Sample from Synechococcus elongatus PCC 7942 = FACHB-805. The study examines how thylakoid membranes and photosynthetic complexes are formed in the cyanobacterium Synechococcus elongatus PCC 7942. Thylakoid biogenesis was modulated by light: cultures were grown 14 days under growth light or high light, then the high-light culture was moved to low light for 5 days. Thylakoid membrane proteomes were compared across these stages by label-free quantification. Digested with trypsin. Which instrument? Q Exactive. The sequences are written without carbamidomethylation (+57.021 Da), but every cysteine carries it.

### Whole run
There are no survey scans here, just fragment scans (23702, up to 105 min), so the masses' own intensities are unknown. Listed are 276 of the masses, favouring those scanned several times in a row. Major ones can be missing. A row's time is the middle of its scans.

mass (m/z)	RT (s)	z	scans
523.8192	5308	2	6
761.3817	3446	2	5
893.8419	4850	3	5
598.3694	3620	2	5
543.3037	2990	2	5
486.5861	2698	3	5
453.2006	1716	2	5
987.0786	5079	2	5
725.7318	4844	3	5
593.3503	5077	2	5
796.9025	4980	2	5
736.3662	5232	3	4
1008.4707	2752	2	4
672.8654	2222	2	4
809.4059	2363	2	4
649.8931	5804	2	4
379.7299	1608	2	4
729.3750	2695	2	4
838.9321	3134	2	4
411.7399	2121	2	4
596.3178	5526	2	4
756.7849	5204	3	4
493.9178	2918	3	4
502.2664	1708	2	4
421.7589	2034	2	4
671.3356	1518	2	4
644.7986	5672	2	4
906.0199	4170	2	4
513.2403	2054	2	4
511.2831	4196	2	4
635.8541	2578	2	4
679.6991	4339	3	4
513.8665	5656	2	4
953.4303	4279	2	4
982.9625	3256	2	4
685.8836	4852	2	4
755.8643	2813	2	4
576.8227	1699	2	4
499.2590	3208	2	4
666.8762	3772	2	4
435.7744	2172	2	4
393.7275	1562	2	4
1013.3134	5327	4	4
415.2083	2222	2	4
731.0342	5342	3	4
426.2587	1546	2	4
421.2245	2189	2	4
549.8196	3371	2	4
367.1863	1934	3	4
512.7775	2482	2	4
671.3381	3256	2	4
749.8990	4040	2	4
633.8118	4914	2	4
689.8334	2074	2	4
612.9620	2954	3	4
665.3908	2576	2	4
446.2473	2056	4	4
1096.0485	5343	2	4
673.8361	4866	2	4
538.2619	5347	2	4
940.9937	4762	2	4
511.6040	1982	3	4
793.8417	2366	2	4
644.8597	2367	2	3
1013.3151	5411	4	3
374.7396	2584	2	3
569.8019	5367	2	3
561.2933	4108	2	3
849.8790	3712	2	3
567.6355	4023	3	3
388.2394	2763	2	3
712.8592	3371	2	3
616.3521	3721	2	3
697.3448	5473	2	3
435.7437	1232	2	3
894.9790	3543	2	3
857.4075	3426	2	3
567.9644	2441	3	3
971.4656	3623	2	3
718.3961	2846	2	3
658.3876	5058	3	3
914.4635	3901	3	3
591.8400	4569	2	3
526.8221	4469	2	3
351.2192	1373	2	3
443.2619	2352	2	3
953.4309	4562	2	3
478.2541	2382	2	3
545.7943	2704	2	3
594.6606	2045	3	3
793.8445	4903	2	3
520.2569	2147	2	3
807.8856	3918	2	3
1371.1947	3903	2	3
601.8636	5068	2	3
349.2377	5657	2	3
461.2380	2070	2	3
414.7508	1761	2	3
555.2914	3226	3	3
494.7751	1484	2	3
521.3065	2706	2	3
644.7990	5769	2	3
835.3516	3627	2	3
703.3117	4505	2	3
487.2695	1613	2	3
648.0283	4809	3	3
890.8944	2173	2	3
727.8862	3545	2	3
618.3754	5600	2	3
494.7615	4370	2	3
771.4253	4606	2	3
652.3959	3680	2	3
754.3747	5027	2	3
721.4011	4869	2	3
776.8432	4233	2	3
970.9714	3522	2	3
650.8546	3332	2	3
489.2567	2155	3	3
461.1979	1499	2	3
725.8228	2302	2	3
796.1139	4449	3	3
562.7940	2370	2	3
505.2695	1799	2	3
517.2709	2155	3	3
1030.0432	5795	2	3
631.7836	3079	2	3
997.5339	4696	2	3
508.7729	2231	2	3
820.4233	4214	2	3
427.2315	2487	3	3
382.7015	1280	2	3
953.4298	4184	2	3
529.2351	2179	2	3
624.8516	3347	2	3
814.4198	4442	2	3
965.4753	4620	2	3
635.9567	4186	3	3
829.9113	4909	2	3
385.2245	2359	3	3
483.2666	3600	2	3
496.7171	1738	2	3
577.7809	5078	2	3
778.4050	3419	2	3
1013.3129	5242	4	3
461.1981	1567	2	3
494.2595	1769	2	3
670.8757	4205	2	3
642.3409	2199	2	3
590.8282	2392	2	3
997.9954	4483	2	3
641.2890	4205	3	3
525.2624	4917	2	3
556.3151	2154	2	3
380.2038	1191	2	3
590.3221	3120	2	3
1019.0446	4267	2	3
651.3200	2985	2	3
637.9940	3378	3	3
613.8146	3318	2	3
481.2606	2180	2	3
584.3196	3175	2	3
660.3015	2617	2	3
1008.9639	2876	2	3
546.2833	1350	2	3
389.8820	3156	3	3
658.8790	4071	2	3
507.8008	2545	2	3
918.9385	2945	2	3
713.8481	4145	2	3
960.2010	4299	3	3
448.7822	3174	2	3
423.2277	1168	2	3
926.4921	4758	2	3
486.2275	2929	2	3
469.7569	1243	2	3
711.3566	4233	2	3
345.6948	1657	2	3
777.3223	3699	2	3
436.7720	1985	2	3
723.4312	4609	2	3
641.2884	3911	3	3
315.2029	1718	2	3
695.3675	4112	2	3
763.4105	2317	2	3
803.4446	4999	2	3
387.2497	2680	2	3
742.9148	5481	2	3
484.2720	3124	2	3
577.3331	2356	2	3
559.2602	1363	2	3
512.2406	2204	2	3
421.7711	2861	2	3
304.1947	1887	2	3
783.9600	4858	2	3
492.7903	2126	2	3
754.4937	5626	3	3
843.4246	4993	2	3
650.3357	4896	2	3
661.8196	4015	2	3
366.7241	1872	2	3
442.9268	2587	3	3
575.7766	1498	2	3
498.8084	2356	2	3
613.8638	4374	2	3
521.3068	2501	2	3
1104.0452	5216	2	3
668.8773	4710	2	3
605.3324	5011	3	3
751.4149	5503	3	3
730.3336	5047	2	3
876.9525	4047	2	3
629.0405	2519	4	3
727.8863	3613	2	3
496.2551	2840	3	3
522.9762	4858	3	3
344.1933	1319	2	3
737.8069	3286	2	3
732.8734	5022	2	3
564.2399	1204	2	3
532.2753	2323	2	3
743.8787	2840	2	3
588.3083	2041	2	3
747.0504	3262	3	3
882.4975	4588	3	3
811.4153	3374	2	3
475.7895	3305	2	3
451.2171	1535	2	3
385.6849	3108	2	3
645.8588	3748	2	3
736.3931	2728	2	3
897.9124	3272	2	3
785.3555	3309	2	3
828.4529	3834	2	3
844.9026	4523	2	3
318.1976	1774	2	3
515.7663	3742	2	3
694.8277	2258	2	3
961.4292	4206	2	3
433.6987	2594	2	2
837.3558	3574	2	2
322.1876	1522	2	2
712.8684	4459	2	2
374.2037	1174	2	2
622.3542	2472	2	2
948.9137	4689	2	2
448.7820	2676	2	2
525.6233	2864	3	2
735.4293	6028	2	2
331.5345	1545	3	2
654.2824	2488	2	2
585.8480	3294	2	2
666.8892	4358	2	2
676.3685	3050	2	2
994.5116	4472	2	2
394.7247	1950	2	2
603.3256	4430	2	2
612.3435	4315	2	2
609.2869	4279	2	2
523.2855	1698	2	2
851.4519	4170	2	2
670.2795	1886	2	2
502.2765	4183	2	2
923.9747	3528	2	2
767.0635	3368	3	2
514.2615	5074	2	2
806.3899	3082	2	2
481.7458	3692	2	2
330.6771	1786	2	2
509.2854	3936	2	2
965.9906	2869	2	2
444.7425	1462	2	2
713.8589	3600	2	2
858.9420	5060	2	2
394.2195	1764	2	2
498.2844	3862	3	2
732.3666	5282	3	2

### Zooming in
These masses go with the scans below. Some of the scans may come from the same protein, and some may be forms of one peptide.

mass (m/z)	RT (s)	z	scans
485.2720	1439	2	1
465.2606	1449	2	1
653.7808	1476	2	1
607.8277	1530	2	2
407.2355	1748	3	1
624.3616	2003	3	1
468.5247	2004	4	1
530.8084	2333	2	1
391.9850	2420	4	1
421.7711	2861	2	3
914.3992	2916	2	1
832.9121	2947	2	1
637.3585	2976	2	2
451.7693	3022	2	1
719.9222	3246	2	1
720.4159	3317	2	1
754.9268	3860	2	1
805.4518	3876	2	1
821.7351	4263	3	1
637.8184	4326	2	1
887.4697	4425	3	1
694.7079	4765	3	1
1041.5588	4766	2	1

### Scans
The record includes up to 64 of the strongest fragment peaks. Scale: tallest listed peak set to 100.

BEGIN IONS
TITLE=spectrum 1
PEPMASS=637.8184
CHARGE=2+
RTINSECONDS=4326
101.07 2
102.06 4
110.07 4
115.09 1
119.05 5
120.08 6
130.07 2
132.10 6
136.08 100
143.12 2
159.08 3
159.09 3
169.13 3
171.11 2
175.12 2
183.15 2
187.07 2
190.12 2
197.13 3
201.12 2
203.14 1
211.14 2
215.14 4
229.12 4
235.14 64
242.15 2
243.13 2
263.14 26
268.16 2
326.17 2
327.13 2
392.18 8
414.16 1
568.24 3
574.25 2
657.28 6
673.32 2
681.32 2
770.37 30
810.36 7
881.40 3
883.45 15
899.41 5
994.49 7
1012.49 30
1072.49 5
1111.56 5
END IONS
Peak assignments:
132.10 → y1+
392.18 → y3+
187.07 → b2+
657.28 → b6+
770.37 → b7+
883.45 → b8+
1012.49 → b9+
994.49 → b9-H2O+
159.08 → a2+
101.07 → imm Q
102.06 → imm E
Peptide matches:
* GENIDQLLEMI | almost certain

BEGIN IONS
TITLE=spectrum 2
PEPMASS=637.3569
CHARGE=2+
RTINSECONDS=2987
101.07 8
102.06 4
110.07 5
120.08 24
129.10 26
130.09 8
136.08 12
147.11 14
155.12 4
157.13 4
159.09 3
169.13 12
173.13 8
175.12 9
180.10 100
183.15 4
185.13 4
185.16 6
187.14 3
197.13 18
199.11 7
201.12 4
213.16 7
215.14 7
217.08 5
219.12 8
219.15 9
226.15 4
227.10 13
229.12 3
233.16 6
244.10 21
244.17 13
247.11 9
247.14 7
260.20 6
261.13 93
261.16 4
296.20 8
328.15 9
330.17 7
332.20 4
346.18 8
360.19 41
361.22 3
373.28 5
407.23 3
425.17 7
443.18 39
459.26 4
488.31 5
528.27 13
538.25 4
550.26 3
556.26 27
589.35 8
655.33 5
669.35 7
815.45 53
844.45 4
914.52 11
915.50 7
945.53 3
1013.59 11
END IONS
Peak assignments:
147.11 → y1+
260.20 → y2+
373.28 → y3+
488.31 → y4+
589.35 → y5+
815.45 → y7+
914.52 → y8+
1013.59 → y9+
261.13 → b2+
360.19 → b3+
459.26 → b4+
129.10 → y1-H2O+
130.09 → y1-NH3+
197.13 → b2-CH4SO+
296.20 → b3-CH4SO+
332.20 → a3+
328.15 → internal PET
330.17 → internal TDI
346.18 → internal M(ox)VV
443.18 → internal PETD
556.26 → internal PETDI
669.35 → internal PETDII
102.06 → imm E
Peptide matches:
* LM(ox)VVPETDIIK | almost certain

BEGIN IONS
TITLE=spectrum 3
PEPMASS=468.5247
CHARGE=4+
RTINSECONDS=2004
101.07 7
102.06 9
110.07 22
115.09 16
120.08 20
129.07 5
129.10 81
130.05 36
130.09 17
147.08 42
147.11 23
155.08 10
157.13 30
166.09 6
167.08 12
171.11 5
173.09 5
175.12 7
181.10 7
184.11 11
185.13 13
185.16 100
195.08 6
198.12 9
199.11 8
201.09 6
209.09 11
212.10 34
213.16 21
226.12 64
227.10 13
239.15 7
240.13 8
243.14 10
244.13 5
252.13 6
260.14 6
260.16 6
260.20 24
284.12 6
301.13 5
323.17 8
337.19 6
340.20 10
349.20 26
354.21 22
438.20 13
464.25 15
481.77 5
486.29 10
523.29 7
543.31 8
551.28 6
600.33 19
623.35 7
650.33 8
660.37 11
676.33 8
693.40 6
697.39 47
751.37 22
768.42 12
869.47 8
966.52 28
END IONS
Peak assignments:
147.11 → y1+
260.20 → y2+
486.29 → y4+
543.31 → y5+
600.33 → y6+
697.39 → y7+
349.20 → y7++
768.42 → y8+
869.47 → y9+
966.52 → y10+
660.37 → y13++
213.16 → b2+
693.40 → b14++
129.10 → y1-H2O+
130.09 → y1-NH3+
185.16 → a2+
212.10 → internal PGG
226.12 → internal APG
284.12 → internal GPE
340.20 → internal PNK
354.21 → internal KPQ
438.20 → internal PGGPE
551.28 → internal PGGPEL
623.35 → internal PQKPTA
101.07 → imm Q
102.06 → imm E
Peptide matches:
* VLPNKPQKPTAPGGPELK | almost certain

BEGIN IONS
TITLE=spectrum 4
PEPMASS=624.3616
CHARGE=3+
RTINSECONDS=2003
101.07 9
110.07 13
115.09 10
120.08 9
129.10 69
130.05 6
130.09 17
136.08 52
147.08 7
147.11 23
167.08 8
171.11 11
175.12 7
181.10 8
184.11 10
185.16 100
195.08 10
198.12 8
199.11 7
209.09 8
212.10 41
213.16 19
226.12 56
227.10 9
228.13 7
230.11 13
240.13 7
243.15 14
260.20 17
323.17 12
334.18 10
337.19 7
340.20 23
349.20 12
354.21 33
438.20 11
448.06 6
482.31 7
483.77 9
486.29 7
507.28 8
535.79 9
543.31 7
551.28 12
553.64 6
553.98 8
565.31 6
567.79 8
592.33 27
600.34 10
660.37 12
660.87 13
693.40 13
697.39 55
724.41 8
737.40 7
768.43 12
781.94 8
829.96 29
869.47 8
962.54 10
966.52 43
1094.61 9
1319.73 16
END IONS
Same neutral mass as scan 3, in a different charge state and at about the same time. Shared peaks include scan 3's y5+, y6+, y7+, y7++, y8+, y9+, y10+ and y13++.
Peak assignments:
147.11 → y1+
260.20 → y2+
486.29 → y4+
543.31 → y5+
600.34 → y6+
697.39 → y7+
349.20 → y7++
768.43 → y8+
869.47 → y9+
966.52 → y10+
483.77 → y10++
1094.61 → y11+
1319.73 → y13+
660.37 → y13++
724.41 → y14++
829.96 → y16++
553.64 → y16+++
213.16 → b2+
693.40 → b14++
129.10 → y1-H2O+
130.09 → y1-NH3+
185.16 → a2+
171.11 → internal PT-CO
181.10 → internal PT-H2O
184.11 → internal PN-CO
198.12 → internal PQ-CO
199.11 → internal PT
209.09 → internal PE-H2O
212.10 → internal PN
226.12 → internal PQ
227.10 → internal PE
243.15 → internal NK
340.20 → internal PNK
354.21 → internal KPQ
438.20 → internal PGGPE
482.31 → internal KPQK
551.28 → internal PGGPEL
565.31 → internal PNKPQ
101.07 → imm Q
553.98 → y16+++ isotope
660.87 → y13++ isotope
Peptide matches:
* VLPNKPQKPTAPGGPELK | almost certain

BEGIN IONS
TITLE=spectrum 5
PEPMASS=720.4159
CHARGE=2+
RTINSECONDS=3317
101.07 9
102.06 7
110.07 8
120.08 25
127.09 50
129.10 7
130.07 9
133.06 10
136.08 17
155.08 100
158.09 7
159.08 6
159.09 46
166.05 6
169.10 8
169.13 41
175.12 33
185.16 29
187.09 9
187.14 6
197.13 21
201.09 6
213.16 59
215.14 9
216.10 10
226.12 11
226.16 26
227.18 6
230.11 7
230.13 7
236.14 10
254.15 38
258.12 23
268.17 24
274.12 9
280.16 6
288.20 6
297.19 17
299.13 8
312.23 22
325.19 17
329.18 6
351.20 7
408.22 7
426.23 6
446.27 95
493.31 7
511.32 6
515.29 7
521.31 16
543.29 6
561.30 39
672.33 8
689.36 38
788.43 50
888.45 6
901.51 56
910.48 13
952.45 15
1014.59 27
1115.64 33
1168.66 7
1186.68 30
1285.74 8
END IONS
Peak assignments:
175.12 → y1+
288.20 → y2+
446.27 → y4+
561.30 → y5+
689.36 → y6+
788.43 → y7+
901.51 → y8+
1014.59 → y9+
1115.64 → y10+
1186.68 → y11+
1285.74 → y12+
155.08 → b2+
254.15 → b3+
325.19 → b4+
426.23 → b5+
158.09 → y1-NH3+
543.29 → y5-H2O+
672.33 → y6-NH3+
1168.66 → y11-H2O+
236.14 → b3-H2O+
408.22 → b5-H2O+
521.31 → b6-H2O+
127.09 → a2+
226.16 → a3+
297.19 → a4+
159.08 → internal GT
169.13 → internal PV-CO
185.16 → internal LV-CO
187.14 → internal TL-CO
197.13 → internal PV
213.16 → internal LV
215.14 → internal TL
227.18 → internal LL
268.17 → internal PVA
101.07 → imm Q
Peptide matches:
* GPVATLLVQN(deam)GTLR | almost certain

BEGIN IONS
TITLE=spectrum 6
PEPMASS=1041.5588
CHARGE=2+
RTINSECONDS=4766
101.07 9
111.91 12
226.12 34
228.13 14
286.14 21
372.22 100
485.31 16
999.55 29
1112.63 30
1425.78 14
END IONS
Peak assignments:
372.22 → y3+
485.31 → y4+
999.55 → y9+
1112.63 → y10+
1425.78 → y13+
286.14 → b3+
226.12 → internal PQ
228.13 → internal VQ
101.07 → imm Q
Peptide matches:
* ADVQGSVEAILGSLEQLPQK | highly likely

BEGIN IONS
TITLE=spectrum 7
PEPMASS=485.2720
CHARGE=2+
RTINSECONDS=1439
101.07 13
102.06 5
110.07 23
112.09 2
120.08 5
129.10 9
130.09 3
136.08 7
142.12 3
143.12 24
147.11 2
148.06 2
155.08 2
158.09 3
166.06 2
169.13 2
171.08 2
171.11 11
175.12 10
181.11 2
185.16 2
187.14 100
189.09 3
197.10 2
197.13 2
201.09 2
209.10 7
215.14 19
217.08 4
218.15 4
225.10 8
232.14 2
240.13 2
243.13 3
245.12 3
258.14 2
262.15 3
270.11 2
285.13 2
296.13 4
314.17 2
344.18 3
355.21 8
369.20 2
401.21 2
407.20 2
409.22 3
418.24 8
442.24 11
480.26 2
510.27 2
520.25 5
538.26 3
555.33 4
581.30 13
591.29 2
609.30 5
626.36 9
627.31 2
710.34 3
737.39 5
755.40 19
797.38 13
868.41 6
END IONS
Peak assignments:
147.11 → y1+
218.15 → y2+
355.21 → y3+
442.24 → y4+
555.33 → y5+
626.36 → y6+
755.40 → y7+
215.14 → b2+
344.18 → b3+
129.10 → y1-H2O+
130.09 → y1-NH3+
737.39 → y7-H2O+
369.20 → y7-H2O++
197.13 → b2-H2O+
187.14 → a2+
181.11 → internal HA-CO
197.10 → internal SH-CO
201.09 → internal EA
209.10 → internal HA
225.10 → internal SH
243.13 → internal LE
296.13 → internal SHA
314.17 → internal LEA
409.22 → internal AISH
102.06 → imm E
110.07 → imm H
Peptide matches:
* TLEAISHAK | almost certain

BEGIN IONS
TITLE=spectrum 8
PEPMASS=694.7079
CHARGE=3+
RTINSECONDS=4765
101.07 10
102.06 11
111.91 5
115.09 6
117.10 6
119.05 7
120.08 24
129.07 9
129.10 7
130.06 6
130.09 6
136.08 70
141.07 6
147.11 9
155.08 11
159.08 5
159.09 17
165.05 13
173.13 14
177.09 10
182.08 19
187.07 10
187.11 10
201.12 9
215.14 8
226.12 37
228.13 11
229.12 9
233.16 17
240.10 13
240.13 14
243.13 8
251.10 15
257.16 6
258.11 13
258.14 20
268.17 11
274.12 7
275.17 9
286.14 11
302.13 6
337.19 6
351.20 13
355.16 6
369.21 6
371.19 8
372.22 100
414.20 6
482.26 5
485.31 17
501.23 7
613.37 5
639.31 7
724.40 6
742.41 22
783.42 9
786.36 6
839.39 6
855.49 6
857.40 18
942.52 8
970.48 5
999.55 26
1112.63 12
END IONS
The same neutral mass as scan 6, at another charge and at about the same time. The peaks in common include that scan's b3+, y3+, y4+, y9+ and y10+.
Peak assignments:
147.11 → y1+
275.17 → y2+
372.22 → y3+
485.31 → y4+
613.37 → y5+
742.41 → y6+
855.49 → y7+
942.52 → y8+
999.55 → y9+
1112.63 → y10+
187.07 → b2+
286.14 → b3+
414.20 → b4+
786.36 → b8+
857.40 → b9+
970.48 → b10+
129.10 → y1-H2O+
130.09 → y1-NH3+
257.16 → y2-H2O+
724.40 → y6-H2O+
639.31 → b7-H2O+
839.39 → b9-H2O+
159.08 → a2+
258.14 → a3+
371.19 → internal LEQ
101.07 → imm Q
102.06 → imm E
Peptide matches:
* ADVQGSVEAILGSLEQLPQK | almost certain

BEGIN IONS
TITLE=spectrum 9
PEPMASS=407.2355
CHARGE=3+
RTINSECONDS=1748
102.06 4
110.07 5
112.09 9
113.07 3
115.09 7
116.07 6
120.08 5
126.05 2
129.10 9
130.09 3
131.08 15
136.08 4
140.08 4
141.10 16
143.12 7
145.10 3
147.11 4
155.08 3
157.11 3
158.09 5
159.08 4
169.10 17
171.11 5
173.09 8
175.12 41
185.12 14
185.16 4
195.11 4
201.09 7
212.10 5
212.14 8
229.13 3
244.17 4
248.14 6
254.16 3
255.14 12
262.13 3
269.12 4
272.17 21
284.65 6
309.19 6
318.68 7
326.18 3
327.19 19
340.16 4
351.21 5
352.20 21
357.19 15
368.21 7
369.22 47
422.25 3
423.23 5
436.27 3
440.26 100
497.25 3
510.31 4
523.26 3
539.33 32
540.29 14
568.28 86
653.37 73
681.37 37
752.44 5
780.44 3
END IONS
Peak assignments:
175.12 → y1+
272.17 → y2+
369.22 → y3+
185.12 → y3++
440.26 → y4+
539.33 → y5+
510.31 → y9++
201.09 → b2+
357.19 → b3+
568.28 → b5+
284.65 → b5++
681.37 → b6+
780.44 → b7+
157.11 → y1-H2O+
158.09 → y1-NH3+
254.16 → y2-H2O+
255.14 → y2-NH3+
351.21 → y3-H2O+
352.20 → y3-NH3+
422.25 → y4-H2O+
423.23 → y4-NH3+
340.16 → b3-NH3+
173.09 → a2+
540.29 → a5+
653.37 → a6+
752.44 → a7+
141.10 → internal AP-CO
143.12 → internal VA-CO
169.10 → internal AP
171.11 → internal VA
195.11 → internal PP
212.10 → internal PN
497.25 → internal ERPN
102.06 → imm E
112.09 → imm R-NH3
Peptide matches:
* AERPNIVAPPR | almost certain

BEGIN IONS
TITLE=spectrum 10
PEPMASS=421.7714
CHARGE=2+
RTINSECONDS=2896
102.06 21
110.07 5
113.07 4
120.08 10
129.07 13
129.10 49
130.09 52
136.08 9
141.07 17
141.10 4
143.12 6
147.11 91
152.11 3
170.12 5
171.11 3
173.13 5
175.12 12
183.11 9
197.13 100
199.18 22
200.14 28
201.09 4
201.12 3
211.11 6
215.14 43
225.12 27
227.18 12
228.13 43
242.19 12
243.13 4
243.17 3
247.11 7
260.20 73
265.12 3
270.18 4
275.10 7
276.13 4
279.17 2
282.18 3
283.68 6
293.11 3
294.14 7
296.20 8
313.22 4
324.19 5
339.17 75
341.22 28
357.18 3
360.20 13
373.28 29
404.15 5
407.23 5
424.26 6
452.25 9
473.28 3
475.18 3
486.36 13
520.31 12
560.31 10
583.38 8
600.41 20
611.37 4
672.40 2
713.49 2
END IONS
Peak assignments:
147.11 → y1+
260.20 → y2+
373.28 → y3+
486.36 → y4+
600.41 → y5+
713.49 → y6+
243.13 → b2+
357.18 → b3+
129.10 → y1-H2O+
130.09 → y1-NH3+
242.19 → y2-H2O+
243.17 → y2-NH3+
583.38 → y5-NH3+
225.12 → b2-H2O+
339.17 → b3-H2O+
452.25 → b4-H2O+
102.06 → a1+
215.14 → a2+
199.18 → internal LI-CO
200.14 → internal LN-CO
227.18 → internal LI
228.13 → internal LN
341.22 → internal LNL
Peptide matches:
* ELNLILK | almost certain

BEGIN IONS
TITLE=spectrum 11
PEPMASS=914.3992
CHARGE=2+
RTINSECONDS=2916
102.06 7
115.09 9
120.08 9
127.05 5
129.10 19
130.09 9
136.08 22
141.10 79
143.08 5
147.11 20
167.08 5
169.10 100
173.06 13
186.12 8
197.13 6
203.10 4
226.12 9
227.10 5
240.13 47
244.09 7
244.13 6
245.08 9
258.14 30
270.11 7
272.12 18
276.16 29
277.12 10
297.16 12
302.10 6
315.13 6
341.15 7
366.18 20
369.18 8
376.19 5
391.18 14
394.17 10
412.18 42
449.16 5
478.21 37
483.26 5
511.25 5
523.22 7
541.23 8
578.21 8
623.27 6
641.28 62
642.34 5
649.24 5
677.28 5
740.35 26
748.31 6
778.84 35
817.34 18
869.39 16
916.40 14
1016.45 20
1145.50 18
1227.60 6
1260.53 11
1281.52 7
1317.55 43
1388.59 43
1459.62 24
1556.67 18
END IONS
Peak assignments:
147.11 → y1+
276.16 → y2+
391.18 → y3+
478.21 → y4+
641.28 → y5+
740.35 → y6+
869.39 → y7+
1016.45 → y8+
1145.50 → y9+
1260.53 → y10+
1317.55 → y11+
1388.59 → y12+
1459.62 → y13+
1556.67 → y14+
778.84 → y14++
173.06 → b2+
272.12 → b3+
369.18 → b4+
511.25 → b6+
129.10 → y1-H2O+
130.09 → y1-NH3+
258.14 → y2-H2O+
623.27 → y5-H2O+
244.13 → a3+
483.26 → a6+
115.09 → internal AA-CO
141.10 → internal PA-CO
143.08 → internal AA
169.10 → internal PA
197.13 → internal VP
240.13 → internal PAA
244.09 → internal AGD
245.08 → internal DE
277.12 → internal EF
297.16 → internal PAAG
302.10 → internal GDE
315.13 → internal AAGD
376.19 → internal FEV
412.18 → internal PAAGD
449.16 → internal GDEF
541.23 → internal PAAGDE
102.06 → imm E
120.08 → imm F
136.08 → imm Y
Peptide matches:
* GDVPAAGDEFEVYSDEK | almost certain

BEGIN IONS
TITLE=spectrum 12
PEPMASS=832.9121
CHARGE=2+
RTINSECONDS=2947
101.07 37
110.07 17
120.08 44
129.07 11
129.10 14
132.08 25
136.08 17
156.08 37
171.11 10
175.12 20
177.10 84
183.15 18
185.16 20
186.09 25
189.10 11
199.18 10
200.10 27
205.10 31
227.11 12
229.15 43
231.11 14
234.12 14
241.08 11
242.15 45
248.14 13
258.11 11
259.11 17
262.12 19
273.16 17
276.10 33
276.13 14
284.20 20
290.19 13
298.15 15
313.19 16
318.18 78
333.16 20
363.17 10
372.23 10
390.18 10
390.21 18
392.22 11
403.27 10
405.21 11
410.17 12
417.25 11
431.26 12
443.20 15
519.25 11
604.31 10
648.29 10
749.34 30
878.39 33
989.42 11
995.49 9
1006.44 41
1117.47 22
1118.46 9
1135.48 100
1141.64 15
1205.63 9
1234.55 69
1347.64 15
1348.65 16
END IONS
Peak assignments:
175.12 → y1+
390.21 → y4+
519.25 → y5+
648.29 → y6+
749.34 → y7+
878.39 → y8+
1006.44 → y9+
1135.48 → y10+
1234.55 → y11+
1347.64 → y12+
205.10 → b2+
318.18 → b3+
431.26 → b4+
989.42 → y9-NH3+
1117.47 → y10-H2O+
1118.46 → y10-NH3+
177.10 → a2+
290.19 → a3+
403.27 → a4+
129.07 → internal GA
171.11 → internal GI
258.11 → internal EQ
284.20 → internal GIL
101.07 → imm Q
120.08 → imm F
1348.65 → y12+ isotope
Peptide matches:
* FGILVEQETEESGAR | almost certain

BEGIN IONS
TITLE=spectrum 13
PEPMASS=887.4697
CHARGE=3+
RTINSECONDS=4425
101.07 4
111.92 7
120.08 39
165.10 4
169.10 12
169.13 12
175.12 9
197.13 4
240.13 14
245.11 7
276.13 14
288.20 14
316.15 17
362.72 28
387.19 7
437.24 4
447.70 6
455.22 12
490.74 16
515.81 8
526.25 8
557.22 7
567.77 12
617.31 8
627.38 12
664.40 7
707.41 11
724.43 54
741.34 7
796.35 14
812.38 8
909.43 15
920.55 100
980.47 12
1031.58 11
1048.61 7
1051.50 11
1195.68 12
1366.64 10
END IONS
Peak assignments:
175.12 → y1+
288.20 → y2+
627.38 → y5+
724.43 → y6+
362.72 → y6++
920.55 → y8+
1048.61 → y9+
1195.68 → y10+
169.10 → b2+
240.13 → b3+
796.35 → b9+
909.43 → b10+
980.47 → b11+
1051.50 → b12+
1366.64 → b15+
707.41 → y6-NH3+
1031.58 → y9-NH3+
515.81 → y9-H2O++
169.13 → internal PV-CO
197.13 → internal PV
276.13 → internal FQ
316.15 → internal TVD
387.19 → internal ATVD
437.24 → internal PPLE
557.22 → internal PASGED
101.07 → imm Q
120.08 → imm F
Peptide matches:
* PAAPASGEDLAATVDVFQPVPPLELR | almost certain

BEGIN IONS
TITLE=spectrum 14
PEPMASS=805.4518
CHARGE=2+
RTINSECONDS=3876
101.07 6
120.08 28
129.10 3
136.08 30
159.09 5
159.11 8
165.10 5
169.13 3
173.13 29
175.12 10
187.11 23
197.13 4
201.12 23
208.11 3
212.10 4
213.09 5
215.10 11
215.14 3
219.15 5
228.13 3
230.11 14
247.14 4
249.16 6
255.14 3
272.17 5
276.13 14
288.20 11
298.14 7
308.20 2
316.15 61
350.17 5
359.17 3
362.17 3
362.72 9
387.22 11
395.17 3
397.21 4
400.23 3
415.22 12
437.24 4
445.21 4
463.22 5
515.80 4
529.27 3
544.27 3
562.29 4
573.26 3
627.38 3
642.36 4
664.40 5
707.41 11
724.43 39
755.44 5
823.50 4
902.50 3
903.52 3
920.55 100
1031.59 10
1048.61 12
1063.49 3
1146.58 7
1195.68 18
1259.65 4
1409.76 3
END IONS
Against scan 13, the neutral mass is about 1050.50 Da lighter. Recurring here: that scan's y1+, y2+, y5+, y6+, y8+, y9+ and y10+. Shifted by that mass: scan 13's b15+ to 316.15 (b3+ here).
Peak assignments:
175.12 → y1+
288.20 → y2+
627.38 → y5+
724.43 → y6+
823.50 → y7+
920.55 → y8+
1048.61 → y9+
1195.68 → y10+
201.12 → b2+
316.15 → b3+
415.22 → b4+
562.29 → b5+
707.41 → y6-NH3+
903.52 → y8-NH3+
1031.59 → y9-NH3+
515.80 → y9-H2O++
298.14 → b3-H2O+
397.21 → b4-H2O+
544.27 → b5-H2O+
173.13 → a2+
387.22 → a4+
169.13 → internal PV-CO
187.11 → internal VD-CO
197.13 → internal PV
215.10 → internal VD
219.15 → internal VF-CO
247.14 → internal VF
276.13 → internal FQ
308.20 → internal PPL
362.17 → internal DVF
437.24 → internal PPLE
101.07 → imm Q
120.08 → imm F
Peptide matches:
* TVDVFQPVPPLELR | almost certain

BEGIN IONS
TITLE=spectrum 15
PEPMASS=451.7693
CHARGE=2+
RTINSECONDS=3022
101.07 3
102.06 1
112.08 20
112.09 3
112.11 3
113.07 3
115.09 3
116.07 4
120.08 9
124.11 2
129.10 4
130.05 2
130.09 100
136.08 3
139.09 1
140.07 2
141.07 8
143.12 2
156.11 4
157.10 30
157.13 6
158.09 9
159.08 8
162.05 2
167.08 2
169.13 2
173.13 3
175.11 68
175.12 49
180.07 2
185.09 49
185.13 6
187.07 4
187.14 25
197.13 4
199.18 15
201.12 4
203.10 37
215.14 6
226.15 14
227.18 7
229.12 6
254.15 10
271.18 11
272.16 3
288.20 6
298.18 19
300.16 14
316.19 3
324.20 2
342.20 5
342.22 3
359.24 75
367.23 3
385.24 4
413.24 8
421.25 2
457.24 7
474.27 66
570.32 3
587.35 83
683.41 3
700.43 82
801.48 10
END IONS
Peak assignments:
175.12 → y1+
288.20 → y2+
359.24 → y3+
474.27 → y4+
587.35 → y5+
700.43 → y6+
801.48 → y7+
203.10 → b2+
316.19 → b3+
158.09 → y1-NH3+
271.18 → y2-NH3+
342.22 → y3-NH3+
457.24 → y4-NH3+
570.32 → y5-NH3+
683.41 → y6-NH3+
185.09 → b2-H2O+
298.18 → b3-H2O+
175.11 → a2+
157.13 → internal AI-CO
159.08 → internal DA-CO
185.13 → internal AI
187.07 → internal DA
187.14 → internal TL-CO
197.13 → internal TL-H2O
199.18 → internal LL-CO
201.12 → internal LD-CO
215.14 → internal TL
227.18 → internal LL
229.12 → internal LD
300.16 → internal LDA
342.20 → internal LLD
413.24 → internal LLDA
112.09 → imm R-NH3
Peptide matches:
* TTLLDAIR | almost certain

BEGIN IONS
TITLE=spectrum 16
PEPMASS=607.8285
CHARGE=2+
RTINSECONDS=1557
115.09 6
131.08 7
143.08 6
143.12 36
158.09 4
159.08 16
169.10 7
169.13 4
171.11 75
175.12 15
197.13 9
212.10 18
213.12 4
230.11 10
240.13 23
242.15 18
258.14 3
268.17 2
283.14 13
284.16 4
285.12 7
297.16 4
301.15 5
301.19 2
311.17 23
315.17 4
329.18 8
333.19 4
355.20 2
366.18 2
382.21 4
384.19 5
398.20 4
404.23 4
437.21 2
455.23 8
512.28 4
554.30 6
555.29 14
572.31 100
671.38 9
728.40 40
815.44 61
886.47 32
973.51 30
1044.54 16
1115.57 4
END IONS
Peak assignments:
175.12 → y1+
333.19 → y3+
404.23 → y4+
572.31 → y6+
671.38 → y7+
728.40 → y8+
815.44 → y9+
886.47 → y10+
973.51 → y11+
1044.54 → y12+
1115.57 → y13+
171.11 → b2+
242.15 → b3+
329.18 → b4+
158.09 → y1-NH3+
555.29 → y6-NH3+
311.17 → b4-H2O+
382.21 → b5-H2O+
143.12 → a2+
301.19 → a4+
115.09 → internal AA-CO
131.08 → internal AS-CO
143.08 → internal AA
159.08 → internal AS
169.10 → internal PA
169.13 → internal VP-CO
197.13 → internal VP
212.10 → internal AAS-H2O
230.11 → internal AAS
240.13 → internal PAA
268.17 → internal VPA
301.15 → internal AASA
315.17 → internal ASGV
398.20 → internal PAAAS
Peptide matches:
* VAASASGVPAAASR | almost certain

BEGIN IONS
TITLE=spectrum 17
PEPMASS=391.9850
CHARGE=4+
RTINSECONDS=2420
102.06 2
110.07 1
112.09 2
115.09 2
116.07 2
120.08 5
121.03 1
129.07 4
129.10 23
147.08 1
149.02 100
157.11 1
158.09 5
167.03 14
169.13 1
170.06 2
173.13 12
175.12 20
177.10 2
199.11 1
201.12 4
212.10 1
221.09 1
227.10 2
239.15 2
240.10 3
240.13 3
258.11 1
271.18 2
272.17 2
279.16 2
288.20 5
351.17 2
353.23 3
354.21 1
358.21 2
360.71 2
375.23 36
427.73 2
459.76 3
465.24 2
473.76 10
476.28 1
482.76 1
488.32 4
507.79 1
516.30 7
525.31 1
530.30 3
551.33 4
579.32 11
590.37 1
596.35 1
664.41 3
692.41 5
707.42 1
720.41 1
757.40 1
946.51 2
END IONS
Peak assignments:
175.12 → y1+
288.20 → y2+
375.23 → y3+
488.32 → y4+
590.37 → y10++
258.11 → b2+
482.76 → b8++
157.11 → y1-H2O+
158.09 → y1-NH3+
271.18 → y2-NH3+
240.10 → b2-H2O+
465.24 → b4-H2O+
720.41 → b6-H2O+
360.71 → b6-H2O++
946.51 → b8-H2O+
473.76 → b8-H2O++
530.30 → b9-H2O++
102.06 → a1+
358.21 → a3+
353.23 → internal PVR
354.21 → internal QKP
579.32 → internal PVRPE
692.41 → internal PVRPEL
112.09 → imm R-NH3
Peptide matches:
* EQKPVRPELISLR | almost certain

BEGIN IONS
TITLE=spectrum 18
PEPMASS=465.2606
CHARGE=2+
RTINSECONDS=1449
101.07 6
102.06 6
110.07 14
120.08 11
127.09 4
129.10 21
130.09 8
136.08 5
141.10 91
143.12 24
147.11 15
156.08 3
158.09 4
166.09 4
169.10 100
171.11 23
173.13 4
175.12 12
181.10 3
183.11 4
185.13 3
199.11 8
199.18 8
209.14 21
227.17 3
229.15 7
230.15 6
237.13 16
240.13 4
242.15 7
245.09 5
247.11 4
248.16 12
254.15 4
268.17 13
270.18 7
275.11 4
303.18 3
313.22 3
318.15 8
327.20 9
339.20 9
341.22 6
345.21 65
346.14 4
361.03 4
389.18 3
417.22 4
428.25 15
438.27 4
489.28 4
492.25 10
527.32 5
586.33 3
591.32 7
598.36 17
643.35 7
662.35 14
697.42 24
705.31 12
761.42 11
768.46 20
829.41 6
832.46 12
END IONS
Peak assignments:
147.11 → y1+
248.16 → y2+
345.21 → y3+
492.25 → y4+
591.32 → y5+
662.35 → y6+
761.42 → y7+
832.46 → y8+
169.10 → b2+
268.17 → b3+
339.20 → b4+
438.27 → b5+
129.10 → y1-H2O+
130.09 → y1-NH3+
230.15 → y2-H2O+
327.20 → y3-H2O+
428.25 → y4-CH4SO+
527.32 → y5-CH4SO+
598.36 → y6-CH4SO+
697.42 → y7-CH4SO+
768.46 → y8-CH4SO+
141.10 → a2+
143.12 → internal AV-CO
171.11 → internal AV
181.10 → internal PT-H2O
199.11 → internal PT
242.15 → internal AVA
245.09 → internal M(ox)P
247.11 → internal VM(ox)
270.18 → internal VAV
318.15 → internal AVM(ox)
341.22 → internal AVAV
346.14 → internal M(ox)PT
417.22 → internal VAVM(ox)
Peptide matches:
* PAVAVM(ox)PTK | almost certain

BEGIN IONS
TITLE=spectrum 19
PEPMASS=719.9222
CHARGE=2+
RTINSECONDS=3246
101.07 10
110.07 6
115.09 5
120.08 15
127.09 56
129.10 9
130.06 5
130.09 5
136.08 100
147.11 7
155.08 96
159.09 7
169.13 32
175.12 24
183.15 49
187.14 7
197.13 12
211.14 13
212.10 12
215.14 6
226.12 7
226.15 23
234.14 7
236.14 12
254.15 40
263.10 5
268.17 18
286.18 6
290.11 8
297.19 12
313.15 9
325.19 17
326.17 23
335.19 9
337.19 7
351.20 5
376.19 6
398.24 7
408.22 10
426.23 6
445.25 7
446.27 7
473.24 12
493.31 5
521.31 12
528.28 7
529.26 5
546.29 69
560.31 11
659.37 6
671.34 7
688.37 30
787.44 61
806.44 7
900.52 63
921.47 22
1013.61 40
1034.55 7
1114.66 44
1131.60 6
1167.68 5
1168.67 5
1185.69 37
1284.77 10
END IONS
Against scan 5, the neutral mass is about 0.99 Da lighter. Recurring here: that scan's b2+, b3+, b4+, b5+, y1+ and y4+. Shifted by that mass: that scan's y5+ to 560.31, y6+ to 688.37, y7+ to 787.44, y8+ to 900.52, y9+ to 1013.61.
Peak assignments:
175.12 → y1+
446.27 → y4+
560.31 → y5+
688.37 → y6+
787.44 → y7+
900.52 → y8+
1013.61 → y9+
1114.66 → y10+
1185.69 → y11+
1284.77 → y12+
155.08 → b2+
254.15 → b3+
325.19 → b4+
426.23 → b5+
671.34 → y6-NH3+
1167.68 → y11-H2O+
1168.67 → y11-NH3+
236.14 → b3-H2O+
408.22 → b5-H2O+
521.31 → b6-H2O+
127.09 → a2+
226.15 → a3+
297.19 → a4+
398.24 → a5+
169.13 → internal PV-CO
187.14 → internal TL-CO
197.13 → internal PV
215.14 → internal TL
268.17 → internal PVA
286.18 → internal ATL
101.07 → imm Q
Peptide matches:
* GPVATLLVQNGTLR | almost certain

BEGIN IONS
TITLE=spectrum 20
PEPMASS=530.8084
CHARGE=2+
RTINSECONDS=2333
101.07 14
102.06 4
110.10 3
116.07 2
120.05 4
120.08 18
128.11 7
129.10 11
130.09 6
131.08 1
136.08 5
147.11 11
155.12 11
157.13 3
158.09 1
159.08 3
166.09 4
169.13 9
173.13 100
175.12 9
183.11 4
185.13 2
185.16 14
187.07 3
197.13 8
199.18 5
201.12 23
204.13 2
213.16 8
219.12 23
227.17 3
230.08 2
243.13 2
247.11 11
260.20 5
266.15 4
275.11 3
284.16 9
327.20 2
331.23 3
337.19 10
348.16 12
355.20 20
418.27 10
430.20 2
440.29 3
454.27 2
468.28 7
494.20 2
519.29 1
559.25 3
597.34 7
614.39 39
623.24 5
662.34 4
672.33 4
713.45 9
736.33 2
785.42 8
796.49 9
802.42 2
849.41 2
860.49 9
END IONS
Peak assignments:
147.11 → y1+
260.20 → y2+
331.23 → y3+
418.27 → y4+
614.39 → y6+
713.45 → y7+
860.49 → y8+
201.12 → b2+
348.16 → b3+
129.10 → y1-H2O+
130.09 → y1-NH3+
796.49 → y8-CH4SO+
183.11 → b2-H2O+
284.16 → b3-CH4SO+
173.13 → a2+
131.08 → internal SA-CO
157.13 → internal AI-CO
159.08 → internal SA
169.13 → internal VP-CO
185.13 → internal AI
197.13 → internal VP
219.12 → internal VM(ox)-CO
247.11 → internal VM(ox)
355.20 → internal PVSA
468.28 → internal PVSAI
Peptide matches:
* TVM(ox)VPVSAIK | almost certain

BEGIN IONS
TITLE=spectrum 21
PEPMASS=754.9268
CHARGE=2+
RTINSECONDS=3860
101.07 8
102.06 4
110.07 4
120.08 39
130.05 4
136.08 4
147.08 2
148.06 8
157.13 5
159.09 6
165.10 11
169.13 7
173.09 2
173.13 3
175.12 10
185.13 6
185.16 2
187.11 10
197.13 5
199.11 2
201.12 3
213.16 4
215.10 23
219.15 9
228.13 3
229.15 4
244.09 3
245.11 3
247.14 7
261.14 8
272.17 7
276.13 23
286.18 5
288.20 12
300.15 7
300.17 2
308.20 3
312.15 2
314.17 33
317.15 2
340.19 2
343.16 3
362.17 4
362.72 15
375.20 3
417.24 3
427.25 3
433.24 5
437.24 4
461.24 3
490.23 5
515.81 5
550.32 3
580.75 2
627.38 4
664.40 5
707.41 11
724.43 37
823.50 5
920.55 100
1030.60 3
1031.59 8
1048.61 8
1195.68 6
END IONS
Relative to scan 14, the neutral mass is about 101.05 Da lighter. Recurring here: that scan's y1+, y2+, y5+, y6+, y7+, y8+, y9+ and y10+. Moved by the same mass: that scan's b3+ to 215.10 (b2+ here), b4+ to 314.17 (b3+ here), b5+ to 461.24 (b4+ here).
Peak assignments:
175.12 → y1+
288.20 → y2+
417.24 → y3+
627.38 → y5+
724.43 → y6+
362.72 → y6++
823.50 → y7+
920.55 → y8+
1048.61 → y9+
1195.68 → y10+
215.10 → b2+
314.17 → b3+
461.24 → b4+
707.41 → y6-NH3+
1030.60 → y9-H2O+
1031.59 → y9-NH3+
515.81 → y9-H2O++
187.11 → a2+
286.18 → a3+
433.24 → a4+
169.13 → internal PV-CO
197.13 → internal PV
219.15 → internal VF-CO
247.14 → internal VF
276.13 → internal FQ
308.20 → internal PPL
340.19 → internal PLE
362.17 → internal DVF
375.20 → internal VFQ
437.24 → internal PPLE
490.23 → internal DVFQ
550.32 → internal PPLEL
101.07 → imm Q
102.06 → imm E
120.08 → imm F
Peptide matches:
* VDVFQPVPPLELR | almost certain

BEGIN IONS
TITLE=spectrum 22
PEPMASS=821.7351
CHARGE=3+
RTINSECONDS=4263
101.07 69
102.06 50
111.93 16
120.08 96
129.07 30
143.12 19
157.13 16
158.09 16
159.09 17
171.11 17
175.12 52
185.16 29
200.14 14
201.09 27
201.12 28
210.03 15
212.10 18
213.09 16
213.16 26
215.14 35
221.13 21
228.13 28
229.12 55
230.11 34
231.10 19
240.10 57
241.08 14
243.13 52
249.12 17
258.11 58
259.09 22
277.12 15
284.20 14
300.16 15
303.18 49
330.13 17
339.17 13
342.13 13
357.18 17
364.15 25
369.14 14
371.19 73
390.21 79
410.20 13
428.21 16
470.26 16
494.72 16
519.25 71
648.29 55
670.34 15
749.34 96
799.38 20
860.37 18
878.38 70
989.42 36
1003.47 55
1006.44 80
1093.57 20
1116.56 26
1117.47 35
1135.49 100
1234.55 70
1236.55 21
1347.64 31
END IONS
Compared with scan 12, the neutral mass is about 798.37 Da heavier. Recurring here: that scan's y5+, y6+, y7+, y8+, y9+, y10+, y11+ and y12+. Shifted by that mass: scan 12's b2+ to 1003.47 (b9+ here), b3+ to 1116.56 (b10+ here).
Peak assignments:
175.12 → y1+
303.18 → y3+
390.21 → y4+
519.25 → y5+
648.29 → y6+
749.34 → y7+
878.38 → y8+
1006.44 → y9+
1135.49 → y10+
1234.55 → y11+
1347.64 → y12+
243.13 → b2+
371.19 → b3+
470.26 → b4+
670.34 → b6+
799.38 → b7+
1003.47 → b9+
1116.56 → b10+
158.09 → y1-NH3+
860.37 → y8-H2O+
989.42 → y9-NH3+
494.72 → y9-H2O++
1117.47 → y10-H2O+
215.14 → a2+
129.07 → internal GA
143.12 → internal VA-CO
171.11 → internal VA
185.16 → internal LV-CO
200.14 → internal QV-CO
201.09 → internal AE
201.12 → internal VE-CO
213.09 → internal ET-H2O
213.16 → internal LV
228.13 → internal QV
229.12 → internal VE
230.11 → internal EQ-CO
231.10 → internal ET
240.10 → internal EQ-H2O
241.08 → internal EE-H2O
249.12 → internal EF-CO
258.11 → internal EQ
259.09 → internal EE
277.12 → internal EF
284.20 → internal GIL
300.16 → internal VAE
330.13 → internal AEE
339.17 → internal EQV-H2O
357.18 → internal EQV
428.21 → internal EQVA
101.07 → imm Q
102.06 → imm E
120.08 → imm F
Peptide matches:
* IEQVAEEFGILVEQETEESGAR | almost certain

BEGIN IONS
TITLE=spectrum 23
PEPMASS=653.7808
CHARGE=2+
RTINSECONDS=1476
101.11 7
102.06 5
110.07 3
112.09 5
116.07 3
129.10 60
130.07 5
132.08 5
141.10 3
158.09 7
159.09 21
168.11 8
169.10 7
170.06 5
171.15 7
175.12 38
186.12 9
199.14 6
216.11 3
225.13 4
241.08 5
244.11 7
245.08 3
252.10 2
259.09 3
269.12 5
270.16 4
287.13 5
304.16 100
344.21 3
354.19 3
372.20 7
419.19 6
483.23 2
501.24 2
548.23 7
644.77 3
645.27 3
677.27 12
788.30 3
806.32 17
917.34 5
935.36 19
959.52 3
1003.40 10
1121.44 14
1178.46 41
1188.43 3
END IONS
Peak assignments:
175.12 → y1+
304.16 → y2+
419.19 → y3+
548.23 → y4+
677.27 → y5+
806.32 → y6+
935.36 → y7+
1121.44 → y8+
1178.46 → y9+
186.12 → b2+
372.20 → b3+
501.24 → b4+
1003.40 → b8+
158.09 → y1-NH3+
287.13 → y2-NH3+
788.30 → y6-H2O+
917.34 → y7-H2O+
168.11 → b2-H2O+
169.10 → b2-NH3+
354.19 → b3-H2O+
483.23 → b4-H2O+
101.11 → a1+
344.21 → a3+
644.77 → prec-H2O++
645.27 → prec-NH3++
216.11 → internal GW-CO
241.08 → internal EE-H2O
244.11 → internal GW
245.08 → internal ED
259.09 → internal EE
102.06 → imm E
112.09 → imm R-NH3
159.09 → imm W
Peptide matches:
* KGWEEEEDER | almost certain

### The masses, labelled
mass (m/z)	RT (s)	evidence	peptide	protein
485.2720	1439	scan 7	TLEAISHAK	infB
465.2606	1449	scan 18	PAVAVM(ox)PTK	infB
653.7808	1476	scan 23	KGWEEEEDER	infB
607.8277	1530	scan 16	VAASASGVPAAASR	infB
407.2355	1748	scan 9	AERPNIVAPPR	infB
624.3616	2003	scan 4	VLPNKPQKPTAPGGPELK	infB
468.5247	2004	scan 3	VLPNKPQKPTAPGGPELK	infB
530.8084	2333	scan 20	TVM(ox)VPVSAIK	infB
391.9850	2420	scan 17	EQKPVRPELISLR	infB
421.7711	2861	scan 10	ELNLILK	infB
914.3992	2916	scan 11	GDVPAAGDEFEVYSDEK	infB
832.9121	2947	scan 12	FGILVEQETEESGAR	infB
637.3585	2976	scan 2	LM(ox)VVPETDIIK	infB
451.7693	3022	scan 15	TTLLDAIR	infB
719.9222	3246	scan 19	GPVATLLVQNGTLR	infB
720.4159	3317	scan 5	GPVATLLVQN(deam)GTLR	infB
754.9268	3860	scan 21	VDVFQPVPPLELR	infB
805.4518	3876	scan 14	TVDVFQPVPPLELR	infB
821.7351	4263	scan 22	IEQVAEEFGILVEQETEESGAR	infB
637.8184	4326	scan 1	GENIDQLLEMI	infB
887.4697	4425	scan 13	PAAPASGEDLAATVDVFQPVPPLELR	infB
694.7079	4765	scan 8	ADVQGSVEAILGSLEQLPQK	infB
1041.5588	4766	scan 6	ADVQGSVEAILGSLEQLPQK	infB

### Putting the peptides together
- Scans 1, 2, 3, 4, 5, 6, 7, 8, 9, 10, 11, 12, 13, 14, 15, 16, 17, 18, 19, 20, 21, 22 and 23: 20 peptides of Translation initiation factor IF-2 (infB, Q31LL9). These scans cover residues 108-118, 259-290, 295-320, 333-342, 403-411, 432-444, 455-465, 485-506, 538-545, 616-624, 665-685, 716-729, 769-785 and 828-854 of its 1030 residues.